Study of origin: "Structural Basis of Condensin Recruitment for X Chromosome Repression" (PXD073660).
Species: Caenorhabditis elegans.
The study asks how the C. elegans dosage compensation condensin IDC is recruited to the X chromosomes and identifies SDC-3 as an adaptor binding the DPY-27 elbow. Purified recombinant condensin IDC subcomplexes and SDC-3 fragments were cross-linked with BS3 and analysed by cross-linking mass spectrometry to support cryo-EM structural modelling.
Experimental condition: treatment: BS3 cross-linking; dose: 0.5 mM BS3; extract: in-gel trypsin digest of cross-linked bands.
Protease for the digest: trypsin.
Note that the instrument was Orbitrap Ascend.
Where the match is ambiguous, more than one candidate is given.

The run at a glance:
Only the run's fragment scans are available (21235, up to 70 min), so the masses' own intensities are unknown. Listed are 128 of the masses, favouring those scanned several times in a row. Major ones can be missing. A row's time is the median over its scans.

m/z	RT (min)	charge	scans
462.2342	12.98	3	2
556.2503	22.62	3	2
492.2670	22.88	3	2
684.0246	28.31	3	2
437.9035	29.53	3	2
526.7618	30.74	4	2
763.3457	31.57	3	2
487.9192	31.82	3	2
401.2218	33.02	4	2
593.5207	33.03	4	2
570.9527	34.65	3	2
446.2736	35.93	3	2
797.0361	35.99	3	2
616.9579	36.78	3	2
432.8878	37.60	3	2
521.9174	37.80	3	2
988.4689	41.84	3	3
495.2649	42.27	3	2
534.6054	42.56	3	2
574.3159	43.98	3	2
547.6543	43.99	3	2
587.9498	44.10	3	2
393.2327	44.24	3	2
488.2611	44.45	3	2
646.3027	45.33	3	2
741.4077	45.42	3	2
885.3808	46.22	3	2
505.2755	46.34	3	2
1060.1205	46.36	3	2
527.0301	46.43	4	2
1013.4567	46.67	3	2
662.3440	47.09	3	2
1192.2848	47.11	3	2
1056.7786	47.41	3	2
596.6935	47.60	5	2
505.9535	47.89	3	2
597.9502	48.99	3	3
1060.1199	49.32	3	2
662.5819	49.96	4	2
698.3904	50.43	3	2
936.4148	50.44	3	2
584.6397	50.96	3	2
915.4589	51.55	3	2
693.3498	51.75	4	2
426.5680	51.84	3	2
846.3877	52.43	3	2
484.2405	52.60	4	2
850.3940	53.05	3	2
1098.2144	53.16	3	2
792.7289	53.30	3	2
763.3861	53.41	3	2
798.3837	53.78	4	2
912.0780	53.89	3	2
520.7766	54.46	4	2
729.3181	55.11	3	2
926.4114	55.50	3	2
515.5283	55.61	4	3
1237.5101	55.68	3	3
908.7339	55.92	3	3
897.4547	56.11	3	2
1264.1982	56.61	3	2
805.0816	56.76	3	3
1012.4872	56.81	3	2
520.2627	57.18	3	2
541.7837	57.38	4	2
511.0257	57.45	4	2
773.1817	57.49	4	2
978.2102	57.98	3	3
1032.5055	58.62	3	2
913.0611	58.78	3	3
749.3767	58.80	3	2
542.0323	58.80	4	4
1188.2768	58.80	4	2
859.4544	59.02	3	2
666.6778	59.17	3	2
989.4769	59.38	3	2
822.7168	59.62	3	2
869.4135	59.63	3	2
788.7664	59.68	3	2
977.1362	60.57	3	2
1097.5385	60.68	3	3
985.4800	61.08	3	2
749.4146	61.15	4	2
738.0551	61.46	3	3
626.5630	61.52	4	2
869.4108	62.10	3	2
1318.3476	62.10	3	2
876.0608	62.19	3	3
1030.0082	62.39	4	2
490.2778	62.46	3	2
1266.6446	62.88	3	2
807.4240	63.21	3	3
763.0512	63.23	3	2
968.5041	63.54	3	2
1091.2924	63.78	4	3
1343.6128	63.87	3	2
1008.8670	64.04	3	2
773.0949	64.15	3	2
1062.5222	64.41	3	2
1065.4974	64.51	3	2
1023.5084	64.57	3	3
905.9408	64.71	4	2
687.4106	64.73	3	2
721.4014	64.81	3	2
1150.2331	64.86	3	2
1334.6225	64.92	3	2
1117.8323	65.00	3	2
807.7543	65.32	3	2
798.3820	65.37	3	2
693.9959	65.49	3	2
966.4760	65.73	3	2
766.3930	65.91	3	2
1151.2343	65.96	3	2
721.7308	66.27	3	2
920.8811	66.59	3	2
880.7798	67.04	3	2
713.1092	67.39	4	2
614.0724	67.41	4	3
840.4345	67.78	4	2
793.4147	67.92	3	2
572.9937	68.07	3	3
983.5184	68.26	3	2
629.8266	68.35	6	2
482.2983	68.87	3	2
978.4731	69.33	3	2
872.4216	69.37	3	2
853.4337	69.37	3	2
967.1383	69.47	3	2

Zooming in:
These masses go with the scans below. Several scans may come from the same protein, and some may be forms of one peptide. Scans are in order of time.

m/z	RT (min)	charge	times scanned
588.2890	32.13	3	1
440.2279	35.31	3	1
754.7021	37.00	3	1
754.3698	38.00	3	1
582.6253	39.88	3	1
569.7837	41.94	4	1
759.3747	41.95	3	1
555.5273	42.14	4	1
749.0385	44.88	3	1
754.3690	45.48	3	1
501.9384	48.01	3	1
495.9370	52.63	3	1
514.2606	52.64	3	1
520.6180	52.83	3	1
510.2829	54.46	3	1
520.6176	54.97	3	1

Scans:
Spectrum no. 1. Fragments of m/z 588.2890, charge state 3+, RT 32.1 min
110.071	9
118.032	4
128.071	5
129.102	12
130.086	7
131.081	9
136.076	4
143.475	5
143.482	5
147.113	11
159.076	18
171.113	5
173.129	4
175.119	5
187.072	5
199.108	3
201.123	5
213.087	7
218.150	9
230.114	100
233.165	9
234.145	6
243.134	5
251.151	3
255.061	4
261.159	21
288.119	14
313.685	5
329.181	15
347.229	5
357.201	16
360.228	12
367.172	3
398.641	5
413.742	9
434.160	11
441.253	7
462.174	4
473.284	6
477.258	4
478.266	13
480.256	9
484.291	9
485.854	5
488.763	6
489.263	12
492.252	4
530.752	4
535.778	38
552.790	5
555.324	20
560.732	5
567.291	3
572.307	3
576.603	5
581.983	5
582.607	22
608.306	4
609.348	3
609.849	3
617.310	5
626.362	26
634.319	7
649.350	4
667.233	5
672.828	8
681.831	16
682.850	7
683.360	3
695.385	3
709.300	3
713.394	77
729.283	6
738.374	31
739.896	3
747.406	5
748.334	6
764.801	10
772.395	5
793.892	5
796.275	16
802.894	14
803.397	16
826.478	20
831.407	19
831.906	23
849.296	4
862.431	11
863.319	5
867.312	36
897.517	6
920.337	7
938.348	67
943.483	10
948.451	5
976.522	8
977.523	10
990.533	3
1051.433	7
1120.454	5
Assigned peaks: none
Proposed peptides: unassigned

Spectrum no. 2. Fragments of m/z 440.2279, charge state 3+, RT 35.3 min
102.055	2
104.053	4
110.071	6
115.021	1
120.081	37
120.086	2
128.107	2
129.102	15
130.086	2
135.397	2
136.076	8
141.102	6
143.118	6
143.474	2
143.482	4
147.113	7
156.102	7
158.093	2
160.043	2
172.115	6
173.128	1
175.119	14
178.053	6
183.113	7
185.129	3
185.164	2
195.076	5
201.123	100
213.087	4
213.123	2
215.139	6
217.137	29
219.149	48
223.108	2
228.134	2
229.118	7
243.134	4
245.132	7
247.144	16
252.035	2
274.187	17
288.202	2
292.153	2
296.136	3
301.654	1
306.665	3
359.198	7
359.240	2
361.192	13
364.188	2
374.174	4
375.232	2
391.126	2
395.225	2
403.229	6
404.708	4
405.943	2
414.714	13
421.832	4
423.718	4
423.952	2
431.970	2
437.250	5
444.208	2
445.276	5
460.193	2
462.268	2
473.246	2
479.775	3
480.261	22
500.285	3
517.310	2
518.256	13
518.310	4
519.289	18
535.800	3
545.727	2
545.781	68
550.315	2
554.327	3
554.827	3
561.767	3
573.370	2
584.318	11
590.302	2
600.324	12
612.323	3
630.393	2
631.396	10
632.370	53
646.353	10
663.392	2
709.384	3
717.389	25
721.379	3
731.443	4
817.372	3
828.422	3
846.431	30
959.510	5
Assigned peaks: 175.119 = y1 +R; 274.187 = y2 +V; 403.229 = y3 +E; 518.256 = y4 +D; 646.353 = y5 +K; 717.389 = y6 +A; 359.198 = y6^2; 846.431 = y7 +E; 423.718 = y7^2; 959.510 = y8 +L; 480.261 = y8^2; 545.781 = y9^2 +M; 364.188 = y9^3; 229.118 = b2 +DI; 473.246 = b4 +ML; 158.093 = y1-NH3; 828.422 = y7-H2O; 414.714 = y7-H2O^2; 201.123 = a2; 215.139 = int(LE-CO); 217.137 = int(IM-CO); 243.134 = int(LE); 245.132 = int(IM); 374.174 = int(MLE); 444.208 = int(EAKD); 102.055 = imm. E; 104.053 = imm. M
Proposed peptides:
1) DIMLEAKDEVR (prob. 99%)
Source protein: Chromosome condensation protein dpy-27 (dpy-27, P48996)

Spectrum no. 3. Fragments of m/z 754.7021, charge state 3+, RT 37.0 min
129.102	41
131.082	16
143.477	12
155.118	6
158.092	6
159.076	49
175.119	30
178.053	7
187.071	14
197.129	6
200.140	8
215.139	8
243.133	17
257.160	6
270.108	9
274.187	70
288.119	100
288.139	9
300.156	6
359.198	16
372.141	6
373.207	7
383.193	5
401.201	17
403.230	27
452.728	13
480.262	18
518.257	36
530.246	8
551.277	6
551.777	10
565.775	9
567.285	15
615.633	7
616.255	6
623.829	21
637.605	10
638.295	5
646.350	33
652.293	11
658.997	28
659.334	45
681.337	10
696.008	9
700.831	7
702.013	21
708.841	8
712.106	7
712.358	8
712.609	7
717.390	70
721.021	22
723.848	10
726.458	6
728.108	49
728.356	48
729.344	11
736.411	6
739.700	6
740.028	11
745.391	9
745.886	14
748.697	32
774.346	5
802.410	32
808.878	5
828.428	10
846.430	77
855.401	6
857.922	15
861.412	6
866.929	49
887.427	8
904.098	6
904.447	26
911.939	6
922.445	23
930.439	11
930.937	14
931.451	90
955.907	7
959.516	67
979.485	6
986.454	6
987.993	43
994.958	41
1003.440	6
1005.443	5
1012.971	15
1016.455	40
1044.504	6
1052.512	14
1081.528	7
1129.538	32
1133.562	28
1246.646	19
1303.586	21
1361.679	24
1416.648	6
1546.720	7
Assigned peaks: none
Proposed peptides: no reliable match

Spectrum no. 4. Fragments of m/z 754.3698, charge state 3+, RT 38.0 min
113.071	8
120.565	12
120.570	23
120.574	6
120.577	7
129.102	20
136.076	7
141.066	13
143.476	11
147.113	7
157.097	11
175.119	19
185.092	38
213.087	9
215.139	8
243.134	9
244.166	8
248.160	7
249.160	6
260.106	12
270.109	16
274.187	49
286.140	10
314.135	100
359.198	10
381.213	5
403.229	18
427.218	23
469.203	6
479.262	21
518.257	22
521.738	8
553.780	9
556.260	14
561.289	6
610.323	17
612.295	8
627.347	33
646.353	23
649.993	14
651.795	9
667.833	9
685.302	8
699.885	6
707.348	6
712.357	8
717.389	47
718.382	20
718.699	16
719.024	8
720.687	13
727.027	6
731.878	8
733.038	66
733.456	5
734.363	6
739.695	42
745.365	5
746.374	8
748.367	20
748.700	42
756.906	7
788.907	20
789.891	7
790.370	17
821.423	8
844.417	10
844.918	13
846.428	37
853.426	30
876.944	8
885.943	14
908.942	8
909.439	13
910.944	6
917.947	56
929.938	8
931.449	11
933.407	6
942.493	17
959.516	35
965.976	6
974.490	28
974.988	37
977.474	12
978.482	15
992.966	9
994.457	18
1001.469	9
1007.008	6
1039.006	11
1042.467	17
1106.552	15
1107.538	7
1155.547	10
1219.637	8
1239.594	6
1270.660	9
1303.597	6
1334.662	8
Against scan 2, this peptide measures about 942.43 Da heavier. Shared peaks include scan 2's y2, y3, y4, y5, y6, y6^2, y7 and y8.
Assigned peaks: 175.119 = y1 +R; 274.187 = y2 +V; 403.229 = y3 +E; 518.257 = y4 +D; 646.353 = y5 +K; 717.389 = y6 +A; 359.198 = y6^2; 846.428 = y7 +E; 959.516 = y8 +L; 1106.552 = y9 +M[Oxidation]; 553.780 = y9^2; 1219.637 = y10 +I; 610.323 = y10^2; 1334.662 = y11 +D; 667.833 = y11^2; 731.878 = y12^2 +K; 788.907 = y13^2 +N; 853.426 = y14^2 +E; 917.947 = y15^2 +E; 974.490 = y16^2 +L; 649.993 = y16^3; 1039.006 = y17^2 +E; 185.092 = b2 +[Delta:H(2)C(2)]-TG; 314.135 = b3 +E; 427.218 = b4 +L; 556.260 = b5 +E; 685.302 = b6 +E; 1042.467 = b9 +NKD; 521.738 = b9^2; 1155.547 = b10 +I; 651.795 = b11^2 +M[Oxidation]; 929.938 = b16^2; 994.457 = b17^2 +E; 942.493 = y8-NH3; 1270.660 = y11-CH4SO; 699.885 = y12-CH4SO^2; 756.906 = y13-CH4SO^2; 821.423 = y14-CH4SO^2; 844.417 = y14-H2O^2; 844.918 = y14-NH3^2; 885.943 = y15-CH4SO^2; 908.942 = y15-H2O^2; 965.976 = y16-NH3^2; 1007.008 = y17-CH4SO^2; 909.439 = b8-H2O; 157.097 = a2; 286.140 = a3; 733.038 = prec-CH4SO^3; 748.367 = prec-H2O^3; 748.700 = prec-NH3^3; 215.139 = int(EL-CO); 243.134 = int(EL); 974.988 = y16^2 13C
Proposed peptides:
1) [Delta:H(2)C(2)]-TGELEENKDIM[Oxidation]LEAKDEVR (prob. 85%)
Source protein: Chromosome condensation protein dpy-27 (dpy-27, P48996)

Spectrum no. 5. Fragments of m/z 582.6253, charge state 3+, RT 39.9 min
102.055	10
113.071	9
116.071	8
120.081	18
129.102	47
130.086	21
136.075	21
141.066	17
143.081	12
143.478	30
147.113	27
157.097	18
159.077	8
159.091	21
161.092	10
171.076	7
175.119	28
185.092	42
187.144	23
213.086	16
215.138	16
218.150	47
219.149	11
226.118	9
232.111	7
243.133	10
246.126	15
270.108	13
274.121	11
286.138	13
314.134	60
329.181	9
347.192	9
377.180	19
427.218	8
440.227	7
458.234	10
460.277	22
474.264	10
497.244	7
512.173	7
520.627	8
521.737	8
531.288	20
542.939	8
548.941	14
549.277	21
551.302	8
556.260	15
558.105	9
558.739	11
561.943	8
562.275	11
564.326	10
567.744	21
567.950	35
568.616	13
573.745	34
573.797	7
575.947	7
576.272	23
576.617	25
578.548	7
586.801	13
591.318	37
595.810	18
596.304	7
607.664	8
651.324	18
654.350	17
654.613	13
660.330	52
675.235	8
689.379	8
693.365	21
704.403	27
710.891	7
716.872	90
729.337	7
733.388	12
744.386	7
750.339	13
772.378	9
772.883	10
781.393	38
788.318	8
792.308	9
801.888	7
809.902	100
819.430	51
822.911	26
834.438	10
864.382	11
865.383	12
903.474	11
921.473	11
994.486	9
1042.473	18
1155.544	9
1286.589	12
Relative to scan 4, this peptide measures about 515.23 Da lighter. Recurring here: scan 4's b2, b3, b4, b5, b9, b9^2 and b10. Moved by the same mass, divided by the ion's charge: that scan's y9 to 591.318 (y5 here), y10 to 704.403 (y6 here), y11 to 819.430 (y7 here), y12^2 to 474.264 (y8^2 here), y13^2 to 531.288 (y9^2 here).
Assigned peaks: 147.113 = y1 +K; 218.150 = y2 +A; 347.192 = y3 +E; 460.277 = y4 +L; 591.318 = y5 +M; 704.403 = y6 +I; 819.430 = y7 +D; 474.264 = y8^2 +K; 531.288 = y9^2 +N; 595.810 = y10^2 +E; 660.330 = y11^2 +E; 716.872 = y12^2 +L; 781.393 = y13^2 +E; 809.902 = y14^2 +G; 185.092 = b2 +[Delta:H(2)C(2)]-TG; 314.134 = b3 +E; 427.218 = b4 +L; 556.260 = b5 +E; 1042.473 = b9; 521.737 = b9^2; 1155.544 = b10 +I; 1286.589 = b11 +M; 129.102 = y1-H2O; 130.086 = y1-NH3; 329.181 = y3-H2O; 586.801 = y10-H2O^2; 651.324 = y11-H2O^2; 772.378 = y13-H2O^2; 772.883 = y13-NH3^2; 157.097 = a2; 286.138 = a3; 576.617 = prec-H2O^3; 215.138 = int(EL-CO); 243.133 = int(EL); 102.055 = imm. E
Proposed peptides:
1) [Delta:H(2)C(2)]-TGELEENKDIMLEAK (prob. 65%)
Source protein: Chromosome condensation protein dpy-27 (dpy-27, P48996), if the peptide is right

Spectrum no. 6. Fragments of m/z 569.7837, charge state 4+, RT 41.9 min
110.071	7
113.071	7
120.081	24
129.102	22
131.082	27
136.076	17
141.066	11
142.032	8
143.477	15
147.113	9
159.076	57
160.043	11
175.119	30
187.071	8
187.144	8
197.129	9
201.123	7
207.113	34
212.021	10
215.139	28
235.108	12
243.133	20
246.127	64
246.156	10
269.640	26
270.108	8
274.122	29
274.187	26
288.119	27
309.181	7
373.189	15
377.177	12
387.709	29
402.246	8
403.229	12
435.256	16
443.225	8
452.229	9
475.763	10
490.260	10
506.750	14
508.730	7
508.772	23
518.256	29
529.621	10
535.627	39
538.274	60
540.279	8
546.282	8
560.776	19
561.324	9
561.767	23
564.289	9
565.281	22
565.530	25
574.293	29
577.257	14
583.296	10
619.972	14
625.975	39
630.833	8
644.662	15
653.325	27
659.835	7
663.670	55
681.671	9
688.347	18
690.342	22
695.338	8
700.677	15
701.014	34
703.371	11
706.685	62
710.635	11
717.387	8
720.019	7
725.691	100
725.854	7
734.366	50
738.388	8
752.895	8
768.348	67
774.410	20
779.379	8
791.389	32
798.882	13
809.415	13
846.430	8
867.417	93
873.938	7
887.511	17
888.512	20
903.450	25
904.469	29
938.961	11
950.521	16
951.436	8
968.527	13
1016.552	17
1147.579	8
Compared with scan 2, this peptide measures about 957.44 Da heavier. The peaks in common include scan 2's y1, y2, y3 and y4.
Assigned peaks: 175.119 = y1 +R; 274.187 = y2 +V; 403.229 = y3 +E; 518.256 = y4 +D; 703.371 = y5 +K[Carbamidomethyl]; 774.410 = y6 +A; 387.709 = y6^2; 903.450 = y7 +E; 452.229 = y7^2; 508.772 = y8^2 +L; 1147.579 = y9 +M; 574.293 = y9^2; 630.833 = y10^2 +I; 688.347 = y11^2 +D; 809.415 = y13^2 +NK; 873.938 = y14^2 +E; 625.975 = y15^3 +E; 663.670 = y16^3 +L; 706.685 = y17^3 +E; 725.691 = y18^3 +G; 159.076 = b2 +TG; 288.119 = b3 +E; 508.730 = b9^2; 443.225 = y7-H2O^2; 141.066 = b2-H2O; 270.108 = b3-H2O; 131.082 = a2; 565.530 = prec-NH3^4
Proposed peptides:
1) TGELEENKDIMLEAK[Carbamidomethyl]DEVR (prob. 90%)
Source protein: Chromosome condensation protein dpy-27 (dpy-27, P48996)

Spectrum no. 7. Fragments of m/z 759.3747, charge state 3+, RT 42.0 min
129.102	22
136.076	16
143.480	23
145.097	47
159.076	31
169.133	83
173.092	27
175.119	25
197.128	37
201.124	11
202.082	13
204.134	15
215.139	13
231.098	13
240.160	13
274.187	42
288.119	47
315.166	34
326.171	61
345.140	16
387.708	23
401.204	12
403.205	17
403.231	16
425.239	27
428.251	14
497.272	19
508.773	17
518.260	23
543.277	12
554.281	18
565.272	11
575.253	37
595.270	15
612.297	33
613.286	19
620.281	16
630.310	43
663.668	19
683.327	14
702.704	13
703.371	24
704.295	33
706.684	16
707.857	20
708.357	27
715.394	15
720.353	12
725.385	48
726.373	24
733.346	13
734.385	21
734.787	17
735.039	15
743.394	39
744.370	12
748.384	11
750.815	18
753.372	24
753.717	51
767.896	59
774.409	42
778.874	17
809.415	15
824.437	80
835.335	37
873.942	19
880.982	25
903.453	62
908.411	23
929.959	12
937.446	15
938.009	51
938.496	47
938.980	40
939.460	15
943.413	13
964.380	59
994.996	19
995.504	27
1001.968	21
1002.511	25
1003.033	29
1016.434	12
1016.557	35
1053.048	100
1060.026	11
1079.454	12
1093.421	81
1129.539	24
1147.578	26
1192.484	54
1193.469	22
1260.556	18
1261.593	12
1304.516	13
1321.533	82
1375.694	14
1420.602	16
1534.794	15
Same neutral mass as scan 6, in a different charge state and at about the same time. The peaks in common include scan 6's y6^2, y7, y8^2, y9, y13^2, y14^2, y16^3 and y17^3.
Assigned peaks: 175.119 = y1 +R; 274.187 = y2 +V; 403.231 = y3 +E; 518.260 = y4 +D; 703.371 = y5 +K[Carbamidomethyl]; 774.409 = y6 +A; 387.708 = y6^2; 903.453 = y7 +E; 508.773 = y8^2 +L; 1147.578 = y9 +M; 1375.694 = y11 +DI; 809.415 = y13^2 +NK; 873.942 = y14^2 +E; 994.996 = y16^2 +LE; 663.668 = y16^3; 706.684 = y17^3 +E; 159.076 = b2 +TG; 288.119 = b3 +E; 401.204 = b4 +L; 1129.539 = b10; 565.272 = b10^2; 937.446 = b16^2; 1001.968 = b17^2 +E; 743.394 = y12-H2O^2; 929.959 = y15-NH3^2; 753.372 = prec-H2O^3; 995.504 = y16^2 13C
Proposed peptides:
1) TGELEENKDIMLEAK[Carbamidomethyl]DEVR (prob. 85%)
Source protein: Chromosome condensation protein dpy-27 (dpy-27, P48996)

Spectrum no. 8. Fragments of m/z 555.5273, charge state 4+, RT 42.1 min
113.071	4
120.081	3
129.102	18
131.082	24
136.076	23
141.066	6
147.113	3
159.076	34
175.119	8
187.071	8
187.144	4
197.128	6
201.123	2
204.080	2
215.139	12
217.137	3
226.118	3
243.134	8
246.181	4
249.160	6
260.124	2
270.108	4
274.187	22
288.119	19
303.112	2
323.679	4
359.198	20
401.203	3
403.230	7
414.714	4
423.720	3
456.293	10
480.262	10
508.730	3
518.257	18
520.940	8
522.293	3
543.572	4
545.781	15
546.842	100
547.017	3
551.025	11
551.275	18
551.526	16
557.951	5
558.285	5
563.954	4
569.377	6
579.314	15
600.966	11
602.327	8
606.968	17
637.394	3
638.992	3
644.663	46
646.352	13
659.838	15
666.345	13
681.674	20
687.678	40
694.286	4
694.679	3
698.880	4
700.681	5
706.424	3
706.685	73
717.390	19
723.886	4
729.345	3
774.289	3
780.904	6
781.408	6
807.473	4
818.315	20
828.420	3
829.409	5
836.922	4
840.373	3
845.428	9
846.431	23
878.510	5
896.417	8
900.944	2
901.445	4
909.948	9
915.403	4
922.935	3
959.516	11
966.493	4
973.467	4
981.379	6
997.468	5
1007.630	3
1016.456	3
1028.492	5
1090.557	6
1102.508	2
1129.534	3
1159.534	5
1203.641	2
Relative to scan 7, the neutral mass is about 57.02 Da lighter. The peaks in common include scan 7's b2, b3, b4, b10, y1, y2, y3 and y4. Shifted by that mass, divided by the ion's charge: that scan's y5 to 646.352, y6 to 717.390, y6^2 to 359.198, y7 to 846.431, y8^2 to 480.262.
Assigned peaks: 175.119 = y1 +R; 274.187 = y2 +V; 403.230 = y3 +E; 518.257 = y4 +D; 646.352 = y5 +K; 323.679 = y5^2; 717.390 = y6 +A; 359.198 = y6^2; 846.431 = y7 +E; 423.720 = y7^2; 959.516 = y8 +L; 480.262 = y8^2; 1090.557 = y9 +M; 545.781 = y9^2; 1203.641 = y10 +I; 602.327 = y10^2; 659.838 = y11^2 +D; 723.886 = y12^2 +K; 780.904 = y13^2 +N; 520.940 = y13^3; 845.428 = y14^2 +E; 563.954 = y14^3; 909.948 = y15^2 +E; 606.968 = y15^3; 966.493 = y16^2 +L; 644.663 = y16^3; 687.678 = y17^3 +E; 706.685 = y18^3 +G; 159.076 = b2 +TG; 288.119 = b3 +E; 401.203 = b4 +L; 1016.456 = b9; 508.730 = b9^2; 1129.534 = b10 +I; 828.420 = y7-H2O; 829.409 = y7-NH3; 414.714 = y7-H2O^2; 836.922 = y14-NH3^2; 900.944 = y15-H2O^2; 141.066 = b2-H2O; 270.108 = b3-H2O; 131.082 = a2; 260.124 = a3; 551.025 = prec-H2O^4; 551.275 = prec-NH3^4; 187.071 = int(GE); 215.139 = int(EL-CO); 243.134 = int(EL); 551.526 = prec-NH3^4 13C; 781.408 = y13^2 13C; 901.445 = y15-H2O^2 13C
Proposed peptides:
1) TGELEENKDIMLEAKDEVR (prob. 99%)
Source protein: Chromosome condensation protein dpy-27 (dpy-27, P48996)

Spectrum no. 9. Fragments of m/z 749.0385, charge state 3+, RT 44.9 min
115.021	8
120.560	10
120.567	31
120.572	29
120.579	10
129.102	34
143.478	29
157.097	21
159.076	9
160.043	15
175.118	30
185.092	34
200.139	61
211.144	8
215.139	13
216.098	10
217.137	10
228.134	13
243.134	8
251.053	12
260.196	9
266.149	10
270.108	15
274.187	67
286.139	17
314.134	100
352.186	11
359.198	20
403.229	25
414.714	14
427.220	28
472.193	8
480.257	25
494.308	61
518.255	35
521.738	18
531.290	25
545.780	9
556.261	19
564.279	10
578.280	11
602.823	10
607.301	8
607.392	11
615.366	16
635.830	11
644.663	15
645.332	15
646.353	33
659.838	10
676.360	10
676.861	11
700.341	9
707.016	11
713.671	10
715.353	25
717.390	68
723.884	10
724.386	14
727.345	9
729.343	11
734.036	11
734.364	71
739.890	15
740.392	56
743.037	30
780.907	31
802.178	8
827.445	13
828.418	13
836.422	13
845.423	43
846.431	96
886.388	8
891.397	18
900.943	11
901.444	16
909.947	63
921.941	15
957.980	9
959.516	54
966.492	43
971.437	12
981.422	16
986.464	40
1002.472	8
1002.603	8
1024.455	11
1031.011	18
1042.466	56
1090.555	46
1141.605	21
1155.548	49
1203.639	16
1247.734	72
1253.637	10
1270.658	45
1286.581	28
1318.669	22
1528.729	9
Relative to scan 4, the neutral mass is about 15.99 Da lighter. Recurring here: that scan's y2, y3, y4, y5, y6, y6^2, y7 and y8. Moved by the same mass, divided by the ion's charge: that scan's b16^2 to 921.941, b17^2 to 986.464, y9 to 1090.555, y9^2 to 545.780, y10 to 1203.639.
Assigned peaks: 175.118 = y1 +R; 274.187 = y2 +V; 403.229 = y3 +E; 518.255 = y4 +D; 646.353 = y5 +K; 717.390 = y6 +A; 359.198 = y6^2; 846.431 = y7 +E; 959.516 = y8 +L; 480.257 = y8^2; 1090.555 = y9 +M; 545.780 = y9^2; 1203.639 = y10 +I; 1318.669 = y11 +D; 659.838 = y11^2; 723.884 = y12^2 +K; 780.907 = y13^2 +N; 845.423 = y14^2 +E; 909.947 = y15^2 +E; 966.492 = y16^2 +L; 644.663 = y16^3; 1031.011 = y17^2 +E; 185.092 = b2 +[Delta:H(2)C(2)]-TG; 314.134 = b3 +E; 427.220 = b4 +L; 556.261 = b5 +E; 1042.466 = b9; 521.738 = b9^2; 1155.548 = b10 +I; 578.280 = b10^2; 1286.581 = b11 +M; 700.341 = b12^2 +L; 1528.729 = b13 +E; 921.941 = b16^2 +AKD; 986.464 = b17^2 +E; 828.418 = y7-H2O; 414.714 = y7-H2O^2; 836.422 = y14-H2O^2; 900.943 = y15-H2O^2; 957.980 = y16-NH3^2; 1024.455 = b9-H2O; 157.097 = a2; 286.139 = a3; 743.037 = prec-H2O^3; 200.139 = int(AK); 215.139 = int(EL-CO); 243.134 = int(EL); 724.386 = y12^2 13C; 901.444 = y15-H2O^2 13C
Proposed peptides:
1) [Delta:H(2)C(2)]-TGELEENKDIMLEAKDEVR (prob. 65%)
Source protein: Chromosome condensation protein dpy-27 (dpy-27, P48996), if the peptide is right

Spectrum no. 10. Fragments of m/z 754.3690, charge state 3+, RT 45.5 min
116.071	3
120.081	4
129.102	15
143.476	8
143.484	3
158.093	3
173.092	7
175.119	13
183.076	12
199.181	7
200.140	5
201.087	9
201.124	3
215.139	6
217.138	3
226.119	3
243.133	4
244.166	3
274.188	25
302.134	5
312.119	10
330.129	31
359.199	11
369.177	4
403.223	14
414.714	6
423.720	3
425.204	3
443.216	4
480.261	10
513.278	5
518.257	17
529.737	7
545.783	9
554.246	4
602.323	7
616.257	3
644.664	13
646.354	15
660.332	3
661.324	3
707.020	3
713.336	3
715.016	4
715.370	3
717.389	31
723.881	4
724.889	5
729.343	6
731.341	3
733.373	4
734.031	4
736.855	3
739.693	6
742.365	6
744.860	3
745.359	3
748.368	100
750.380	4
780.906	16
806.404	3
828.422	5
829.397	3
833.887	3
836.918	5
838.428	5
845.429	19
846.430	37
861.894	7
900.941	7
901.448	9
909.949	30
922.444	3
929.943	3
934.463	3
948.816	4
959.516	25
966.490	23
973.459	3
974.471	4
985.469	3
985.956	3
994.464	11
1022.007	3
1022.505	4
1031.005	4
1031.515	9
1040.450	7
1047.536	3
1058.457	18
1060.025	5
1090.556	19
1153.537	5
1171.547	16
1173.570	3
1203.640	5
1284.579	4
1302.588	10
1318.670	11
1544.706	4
Compared with scan 7, the neutral mass is about 15.02 Da lighter. Recurring here: scan 7's y1, y2 and y4. Shifted by that mass, divided by the ion's charge: that scan's b16^2 to 929.943, b17^2 to 994.464.
Assigned peaks: 175.119 = y1 +R; 274.188 = y2 +V; 518.257 = y4 +DE; 646.354 = y5 +K; 717.389 = y6 +A; 359.199 = y6^2; 846.430 = y7 +E; 423.720 = y7^2; 959.516 = y8 +L; 480.261 = y8^2; 1090.556 = y9 +M; 545.783 = y9^2; 1203.640 = y10 +I; 602.323 = y10^2; 1318.670 = y11 +D; 723.881 = y12^2 +K; 780.906 = y13^2 +N; 845.429 = y14^2 +E; 909.949 = y15^2 +E; 966.490 = y16^2 +L; 644.664 = y16^3; 1031.005 = y17^2 +E; 201.087 = b2 +[Acetyl]-TG; 330.129 = b3 +E; 443.216 = b4 +L; 1058.457 = b9; 529.737 = b9^2; 1171.547 = b10 +I; 1302.588 = b11 +M; 1544.706 = b13 +LE; 929.943 = b16^2 +AKD; 994.464 = b17^2 +E; 158.093 = y1-NH3; 828.422 = y7-H2O; 829.397 = y7-NH3; 414.714 = y7-H2O^2; 715.370 = y12-NH3^2; 836.918 = y14-NH3^2; 900.941 = y15-H2O^2; 1022.007 = y17-H2O^2; 1022.505 = y17-NH3^2; 183.076 = b2-H2O; 312.119 = b3-H2O; 425.204 = b4-H2O; 554.246 = b5-H2O; 1040.450 = b9-H2O; 1153.537 = b10-H2O; 1284.579 = b11-H2O; 985.956 = b17-NH3^2; 116.071 = a1; 173.092 = a2; 302.134 = a3; 748.368 = prec-H2O^3; 200.140 = int(AK); 215.139 = int(EL-CO); 243.133 = int(EL); 901.448 = y15-H2O^2 13C; 1031.515 = y17^2 13C
Proposed peptides:
1) [Acetyl]-TGELEENKDIMLEAKDEVR (prob. 75%)
Source protein: Chromosome condensation protein dpy-27 (dpy-27, P48996), if the peptide is right

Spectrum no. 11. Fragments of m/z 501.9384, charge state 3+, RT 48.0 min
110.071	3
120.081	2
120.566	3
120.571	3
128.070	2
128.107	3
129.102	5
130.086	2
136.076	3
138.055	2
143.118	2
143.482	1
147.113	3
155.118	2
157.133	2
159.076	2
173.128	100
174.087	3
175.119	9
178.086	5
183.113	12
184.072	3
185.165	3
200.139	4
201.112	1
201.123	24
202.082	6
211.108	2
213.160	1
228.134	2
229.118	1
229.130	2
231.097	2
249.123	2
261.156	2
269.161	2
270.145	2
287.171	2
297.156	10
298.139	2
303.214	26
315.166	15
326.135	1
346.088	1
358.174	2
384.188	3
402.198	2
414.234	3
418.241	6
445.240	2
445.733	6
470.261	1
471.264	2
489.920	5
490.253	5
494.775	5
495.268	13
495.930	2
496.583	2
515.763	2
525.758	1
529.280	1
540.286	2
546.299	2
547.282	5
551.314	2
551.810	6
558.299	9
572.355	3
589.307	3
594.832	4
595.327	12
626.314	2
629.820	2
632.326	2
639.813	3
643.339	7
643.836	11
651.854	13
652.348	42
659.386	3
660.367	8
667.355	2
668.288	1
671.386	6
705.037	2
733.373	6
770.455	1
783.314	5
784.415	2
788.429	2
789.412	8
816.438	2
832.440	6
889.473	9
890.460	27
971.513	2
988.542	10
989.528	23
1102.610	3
Assigned peaks: 175.119 = y1 +R; 303.214 = y2 +K; 418.241 = y3 +N[Deamidated]; 547.282 = y4 +E; 660.367 = y5 +L; 789.412 = y6 +E; 890.460 = y7 +T; 445.733 = y7^2; 989.528 = y8 +V; 495.268 = y8^2; 1102.610 = y9 +I; 551.810 = y9^2; 595.327 = y10^2 +S; 652.348 = y11^2 +N; 201.123 = b2 +SL; 315.166 = b3 +N; 402.198 = b4 +S; 201.112 = y3-NH3^2; 643.339 = y5-NH3; 971.513 = y8-H2O; 643.836 = y11-NH3^2; 183.113 = b2-H2O; 297.156 = b3-H2O; 298.139 = b3-NH3; 384.188 = b4-H2O; 173.128 = a2; 287.171 = a3; 495.930 = prec-H2O^3; 174.087 = int(NS-CO); 184.072 = int(NS-H2O); 185.165 = int(IV-CO); 200.139 = int(LN-CO); 202.082 = int(NS); 213.160 = int(IV); 228.134 = int(LN); 231.097 = int(TE); 414.234 = int(NSIV)
Proposed peptides:
1) SLNSIVTELEN[Deamidated]KR (prob. 99%)
Source protein: Chromosome condensation protein dpy-27 (dpy-27, P48996)

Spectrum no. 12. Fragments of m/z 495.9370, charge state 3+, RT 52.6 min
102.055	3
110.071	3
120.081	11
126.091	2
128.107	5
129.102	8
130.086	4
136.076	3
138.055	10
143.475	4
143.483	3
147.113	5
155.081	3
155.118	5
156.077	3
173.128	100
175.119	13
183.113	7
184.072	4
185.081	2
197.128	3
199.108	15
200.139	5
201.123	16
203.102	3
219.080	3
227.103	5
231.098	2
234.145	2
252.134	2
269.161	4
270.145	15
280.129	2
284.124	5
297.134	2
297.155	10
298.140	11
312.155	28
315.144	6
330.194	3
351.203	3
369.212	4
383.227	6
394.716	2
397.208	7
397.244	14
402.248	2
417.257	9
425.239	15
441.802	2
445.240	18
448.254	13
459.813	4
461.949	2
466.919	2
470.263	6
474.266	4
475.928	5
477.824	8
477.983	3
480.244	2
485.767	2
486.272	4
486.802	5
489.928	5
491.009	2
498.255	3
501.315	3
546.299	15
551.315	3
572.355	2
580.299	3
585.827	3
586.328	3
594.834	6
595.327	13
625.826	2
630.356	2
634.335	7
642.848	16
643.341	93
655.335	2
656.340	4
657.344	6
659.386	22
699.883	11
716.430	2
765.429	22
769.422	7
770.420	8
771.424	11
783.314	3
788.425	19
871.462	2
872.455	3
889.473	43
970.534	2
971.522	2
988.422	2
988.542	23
Against scan 11, the neutral mass is about 18.00 Da lighter. Recurring here: that scan's b2 and y1. Shifted by that mass, divided by the ion's charge: scan 11's y11^2 to 643.341.
Assigned peaks: 175.119 = y1 +R; 417.257 = y3 +NK; 546.299 = y4 +E; 659.386 = y5 +L; 330.194 = y5^2; 788.425 = y6 +E; 394.716 = y6^2; 889.473 = y7 +T; 445.240 = y7^2; 988.542 = y8 +V; 551.315 = y9^2 +I; 594.834 = y10^2 +S; 643.341 = y11^2 +N[Ammonia-loss]; 699.883 = y12^2 +L; 201.123 = b2 +SL; 298.140 = b3 +N[Ammonia-loss]; 498.255 = b5 +SI; 656.340 = b12^2; 770.420 = y6-H2O; 871.462 = y7-H2O; 872.455 = y7-NH3; 970.534 = y8-H2O; 971.522 = y8-NH3; 485.767 = y8-H2O^2; 585.827 = y10-H2O^2; 634.335 = y11-H2O^2; 183.113 = b2-H2O; 280.129 = b3-H2O; 480.244 = b5-H2O; 580.299 = b6-NH3; 173.128 = a2; 270.145 = a3; 470.263 = a5; 489.928 = prec-H2O^3; 203.102 = int(TE-CO); 231.098 = int(TE); 397.208 = int(N[Ammonia-loss]SIV); 102.055 = imm. E; 586.328 = y10-H2O^2 13C
Proposed peptides:
1) SLN[Ammonia-loss]SIVTELENKR (prob. 75%)
Source protein: Chromosome condensation protein dpy-27 (dpy-27, P48996), if the peptide is right

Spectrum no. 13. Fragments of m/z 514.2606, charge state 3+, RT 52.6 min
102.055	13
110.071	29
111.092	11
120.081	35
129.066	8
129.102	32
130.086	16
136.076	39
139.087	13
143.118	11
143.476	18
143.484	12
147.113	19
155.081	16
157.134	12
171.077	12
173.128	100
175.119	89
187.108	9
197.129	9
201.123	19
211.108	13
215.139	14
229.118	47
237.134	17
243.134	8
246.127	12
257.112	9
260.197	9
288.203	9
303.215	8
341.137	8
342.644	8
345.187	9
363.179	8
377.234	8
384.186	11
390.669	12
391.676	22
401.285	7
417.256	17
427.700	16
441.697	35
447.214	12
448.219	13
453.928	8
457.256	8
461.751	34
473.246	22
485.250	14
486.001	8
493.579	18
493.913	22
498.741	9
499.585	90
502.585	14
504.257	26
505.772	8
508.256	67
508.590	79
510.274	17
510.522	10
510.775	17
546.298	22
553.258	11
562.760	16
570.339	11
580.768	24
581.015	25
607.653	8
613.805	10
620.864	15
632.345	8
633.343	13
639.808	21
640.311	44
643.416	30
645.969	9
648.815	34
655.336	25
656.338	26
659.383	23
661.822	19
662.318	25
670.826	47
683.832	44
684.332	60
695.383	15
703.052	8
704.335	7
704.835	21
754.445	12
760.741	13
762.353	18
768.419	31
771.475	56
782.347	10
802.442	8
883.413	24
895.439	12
Compared with scan 11, the neutral mass is about 36.97 Da heavier. Shared peaks include that scan's b2, y1 and y2. Moved by the same mass, divided by the ion's charge: scan 11's y10^2 to 613.805, y11^2 to 670.826.
Assigned peaks: 175.119 = y1 +R; 303.215 = y2 +K; 417.256 = y3 +N; 546.298 = y4 +E; 659.383 = y5 +L; 613.805 = y10^2; 670.826 = y11^2 +N; 485.250 = y12^3 +L; 201.123 = b2 +SL; 683.832 = b12^2; 661.822 = y11-H2O^2; 662.318 = y11-NH3^2; 384.186 = b4-H2O; 173.128 = a2; 508.256 = prec-H2O^3; 102.055 = imm. E; 508.590 = prec-H2O^3 13C; 684.332 = b12^2 13C
Proposed peptides:
1) SLNSIVTELENKR with a calcium ion in place of two protons (+37.947 Da) (unlocalised) (prob. 90%)
Source protein: Chromosome condensation protein dpy-27 (dpy-27, P48996)

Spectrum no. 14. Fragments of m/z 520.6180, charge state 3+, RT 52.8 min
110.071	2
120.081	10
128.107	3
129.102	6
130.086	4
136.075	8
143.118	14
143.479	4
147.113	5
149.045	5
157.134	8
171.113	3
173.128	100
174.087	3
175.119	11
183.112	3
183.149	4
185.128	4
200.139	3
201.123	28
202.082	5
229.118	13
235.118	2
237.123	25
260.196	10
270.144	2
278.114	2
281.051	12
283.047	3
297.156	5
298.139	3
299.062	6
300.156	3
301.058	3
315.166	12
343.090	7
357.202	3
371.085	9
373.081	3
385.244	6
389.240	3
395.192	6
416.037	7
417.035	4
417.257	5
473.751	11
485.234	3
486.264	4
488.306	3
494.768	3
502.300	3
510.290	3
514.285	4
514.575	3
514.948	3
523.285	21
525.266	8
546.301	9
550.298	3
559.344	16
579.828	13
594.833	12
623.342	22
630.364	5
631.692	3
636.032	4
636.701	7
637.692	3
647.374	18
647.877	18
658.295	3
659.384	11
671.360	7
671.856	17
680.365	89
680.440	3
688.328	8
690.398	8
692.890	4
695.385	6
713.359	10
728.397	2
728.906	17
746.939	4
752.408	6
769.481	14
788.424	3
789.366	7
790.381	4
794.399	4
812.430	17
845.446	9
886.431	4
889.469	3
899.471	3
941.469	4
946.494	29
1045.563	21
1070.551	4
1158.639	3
Relative to scan 13, the neutral mass is about 19.07 Da heavier. Shared peaks include that scan's b2, y1, y3, y4 and y5. Shifted by that mass, divided by the ion's charge: that scan's y10^2 to 623.342, y11^2 to 680.365.
Assigned peaks: 175.119 = y1 +R; 417.257 = y3 +NK; 546.301 = y4 +E; 659.384 = y5 +L; 845.446 = y6 +E[Carbamidomethyl]; 946.494 = y7 +T; 473.751 = y7^2; 1045.563 = y8 +V; 523.285 = y8^2; 1158.639 = y9 +I; 579.828 = y9^2; 623.342 = y10^2 +S; 680.365 = y11^2 +N; 201.123 = b2 +SL; 315.166 = b3 +N; 514.285 = y8-H2O^2; 671.360 = y11-H2O^2; 671.856 = y11-NH3^2; 728.397 = y12-NH3^2; 183.112 = b2-H2O; 297.156 = b3-H2O; 298.139 = b3-NH3; 173.128 = a2; 174.087 = int(NS-CO); 202.082 = int(NS); 300.156 = int(E[Carbamidomethyl]L)
Proposed peptides:
1) SLNSIVTE[Carbamidomethyl]LENKR (prob. 75%)
Source protein: Chromosome condensation protein dpy-27 (dpy-27, P48996), if the peptide is right

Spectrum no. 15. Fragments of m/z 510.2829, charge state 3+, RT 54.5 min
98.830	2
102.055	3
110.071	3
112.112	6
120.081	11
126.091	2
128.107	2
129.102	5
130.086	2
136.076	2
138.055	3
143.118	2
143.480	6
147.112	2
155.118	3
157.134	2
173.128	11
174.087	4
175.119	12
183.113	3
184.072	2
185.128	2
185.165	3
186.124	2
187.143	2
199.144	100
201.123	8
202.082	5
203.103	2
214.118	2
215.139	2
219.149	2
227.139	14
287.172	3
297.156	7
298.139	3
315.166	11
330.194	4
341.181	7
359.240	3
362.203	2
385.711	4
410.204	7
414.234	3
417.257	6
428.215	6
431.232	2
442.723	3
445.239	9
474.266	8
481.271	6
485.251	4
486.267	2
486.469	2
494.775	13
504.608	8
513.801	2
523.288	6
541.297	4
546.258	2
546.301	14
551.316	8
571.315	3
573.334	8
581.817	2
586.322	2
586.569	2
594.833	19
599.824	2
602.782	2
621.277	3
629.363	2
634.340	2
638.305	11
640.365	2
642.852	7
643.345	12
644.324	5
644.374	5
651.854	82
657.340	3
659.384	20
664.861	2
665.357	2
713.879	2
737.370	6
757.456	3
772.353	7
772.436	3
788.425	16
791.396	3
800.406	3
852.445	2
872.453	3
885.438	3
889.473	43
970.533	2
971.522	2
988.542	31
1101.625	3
Compared with scan 13, the neutral mass is about 11.93 Da lighter. Shared peaks include that scan's y1, y3, y4 and y5.
Assigned peaks: 175.119 = y1 +R; 417.257 = y3 +NK; 546.301 = y4 +E; 659.384 = y5 +L; 330.194 = y5^2; 788.425 = y6 +E; 889.473 = y7 +T; 445.239 = y7^2; 988.542 = y8 +V; 494.775 = y8^2; 1101.625 = y9 +I; 551.316 = y9^2; 594.833 = y10^2 +S; 651.854 = y11^2 +N; 227.139 = b2 +[Delta:H(2)C(2)]-SL; 341.181 = b3 +N; 428.215 = b4 +S; 541.297 = b5 +I; 640.365 = b6 +V; 385.711 = y6-H2O^2; 872.453 = y7-NH3; 970.533 = y8-H2O; 971.522 = y8-NH3; 586.322 = y10-NH3^2; 642.852 = y11-H2O^2; 643.345 = y11-NH3^2; 410.204 = b4-H2O; 523.288 = b5-H2O; 852.445 = b8-H2O; 199.144 = a2; 504.608 = prec-NH3^3; 173.128 = int(SI-CO); 174.087 = int(NS-CO); 183.113 = int(SI-H2O); 184.072 = int(NS-H2O); 201.123 = int(SI); 202.082 = int(NS); 297.156 = int(LNS-H2O); 315.166 = int(LNS); 414.234 = int(NSIV); 102.055 = imm. E
Proposed peptides:
1) [Delta:H(2)C(2)]-SLNSIVTELENKR (prob. 85%)
Source protein: Chromosome condensation protein dpy-27 (dpy-27, P48996)

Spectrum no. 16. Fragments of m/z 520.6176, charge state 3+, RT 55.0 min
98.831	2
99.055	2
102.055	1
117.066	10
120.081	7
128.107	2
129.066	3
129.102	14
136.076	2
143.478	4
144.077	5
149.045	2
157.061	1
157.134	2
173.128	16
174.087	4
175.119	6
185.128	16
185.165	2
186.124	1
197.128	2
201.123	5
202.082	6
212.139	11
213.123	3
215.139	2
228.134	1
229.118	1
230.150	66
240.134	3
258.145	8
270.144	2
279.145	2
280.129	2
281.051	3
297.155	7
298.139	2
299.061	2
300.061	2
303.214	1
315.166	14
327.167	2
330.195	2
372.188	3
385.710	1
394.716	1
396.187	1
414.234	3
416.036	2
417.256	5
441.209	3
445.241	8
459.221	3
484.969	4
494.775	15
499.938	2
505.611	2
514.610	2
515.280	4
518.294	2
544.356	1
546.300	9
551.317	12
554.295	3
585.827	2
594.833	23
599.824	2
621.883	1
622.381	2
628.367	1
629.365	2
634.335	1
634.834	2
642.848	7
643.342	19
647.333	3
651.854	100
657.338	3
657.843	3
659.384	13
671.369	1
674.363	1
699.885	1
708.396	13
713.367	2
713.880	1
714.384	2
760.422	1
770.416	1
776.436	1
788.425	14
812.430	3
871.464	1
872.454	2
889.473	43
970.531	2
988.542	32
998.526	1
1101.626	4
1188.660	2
Relative to scan 13, this peptide measures about 19.07 Da heavier. Recurring here: scan 13's y1, y2, y3, y4 and y5.
Assigned peaks: 175.119 = y1 +R; 303.214 = y2 +K; 417.256 = y3 +N; 546.300 = y4 +E; 659.384 = y5 +L; 330.195 = y5^2; 788.425 = y6 +E; 394.716 = y6^2; 889.473 = y7 +T; 445.241 = y7^2; 988.542 = y8 +V; 494.775 = y8^2; 1101.626 = y9 +I; 551.317 = y9^2; 1188.660 = y10 +S; 594.833 = y10^2; 651.854 = y11^2 +N; 708.396 = y12^2 +L; 258.145 = b2 +[Carbamidomethyl]-SL; 372.188 = b3 +N; 459.221 = b4 +S; 671.369 = b6 +IV; 770.416 = y6-H2O; 385.710 = y6-H2O^2; 871.464 = y7-H2O; 872.454 = y7-NH3; 970.531 = y8-H2O; 585.827 = y10-H2O^2; 642.848 = y11-H2O^2; 643.342 = y11-NH3^2; 699.885 = y12-NH3^2; 240.134 = b2-H2O; 441.209 = b4-H2O; 554.295 = b5-H2O; 117.066 = a1; 230.150 = a2; 514.610 = prec-H2O^3; 173.128 = int(SI-CO); 174.087 = int(NS-CO); 201.123 = int(SI); 202.082 = int(NS); 228.134 = int(LN); 297.155 = int(LNS-H2O); 315.166 = int(LNS); 414.234 = int(NSIV); 102.055 = imm. E
Proposed peptides:
1) [Carbamidomethyl]-SLNSIVTELENKR (prob. 85%)
Source protein: Chromosome condensation protein dpy-27 (dpy-27, P48996)

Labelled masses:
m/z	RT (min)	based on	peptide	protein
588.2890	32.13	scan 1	unknown	-
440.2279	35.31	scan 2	DIMLEAKDEVR	dpy-27
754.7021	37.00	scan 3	unknown	-
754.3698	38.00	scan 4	[Delta:H(2)C(2)]-TGELEENKDIM[Oxidation]LEAKDEVR	dpy-27
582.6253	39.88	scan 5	[Delta:H(2)C(2)]-TGELEENKDIMLEAK (uncertain)	dpy-27, if the peptide is right
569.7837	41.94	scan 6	TGELEENKDIMLEAK[Carbamidomethyl]DEVR	dpy-27
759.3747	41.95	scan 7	TGELEENKDIMLEAK[Carbamidomethyl]DEVR	dpy-27
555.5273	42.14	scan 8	TGELEENKDIMLEAKDEVR	dpy-27
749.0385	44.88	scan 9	[Delta:H(2)C(2)]-TGELEENKDIMLEAKDEVR (uncertain)	dpy-27, if the peptide is right
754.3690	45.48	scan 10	[Acetyl]-TGELEENKDIMLEAKDEVR (uncertain)	dpy-27, if the peptide is right
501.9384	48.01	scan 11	SLNSIVTELEN[Deamidated]KR	dpy-27
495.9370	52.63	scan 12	SLN[Ammonia-loss]SIVTELENKR (uncertain)	dpy-27, if the peptide is right
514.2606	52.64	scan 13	SLNSIVTELENKR with a calcium ion in place of two protons (+37.947 Da) (unlocalised)	dpy-27
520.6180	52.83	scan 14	SLNSIVTE[Carbamidomethyl]LENKR (uncertain)	dpy-27, if the peptide is right
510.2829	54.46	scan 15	[Delta:H(2)C(2)]-SLNSIVTELENKR	dpy-27
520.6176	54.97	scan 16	[Carbamidomethyl]-SLNSIVTELENKR	dpy-27

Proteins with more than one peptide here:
- Scans 2, 4, 6, 7, 8, 11, 13, 15 and 16: 3 peptides of Chromosome condensation protein dpy-27 (dpy-27, P48996). These scans cover residues 354-372 and 380-392 of its 1469 residues. Scans 5, 9, 10, 12 and 14 may belong here too.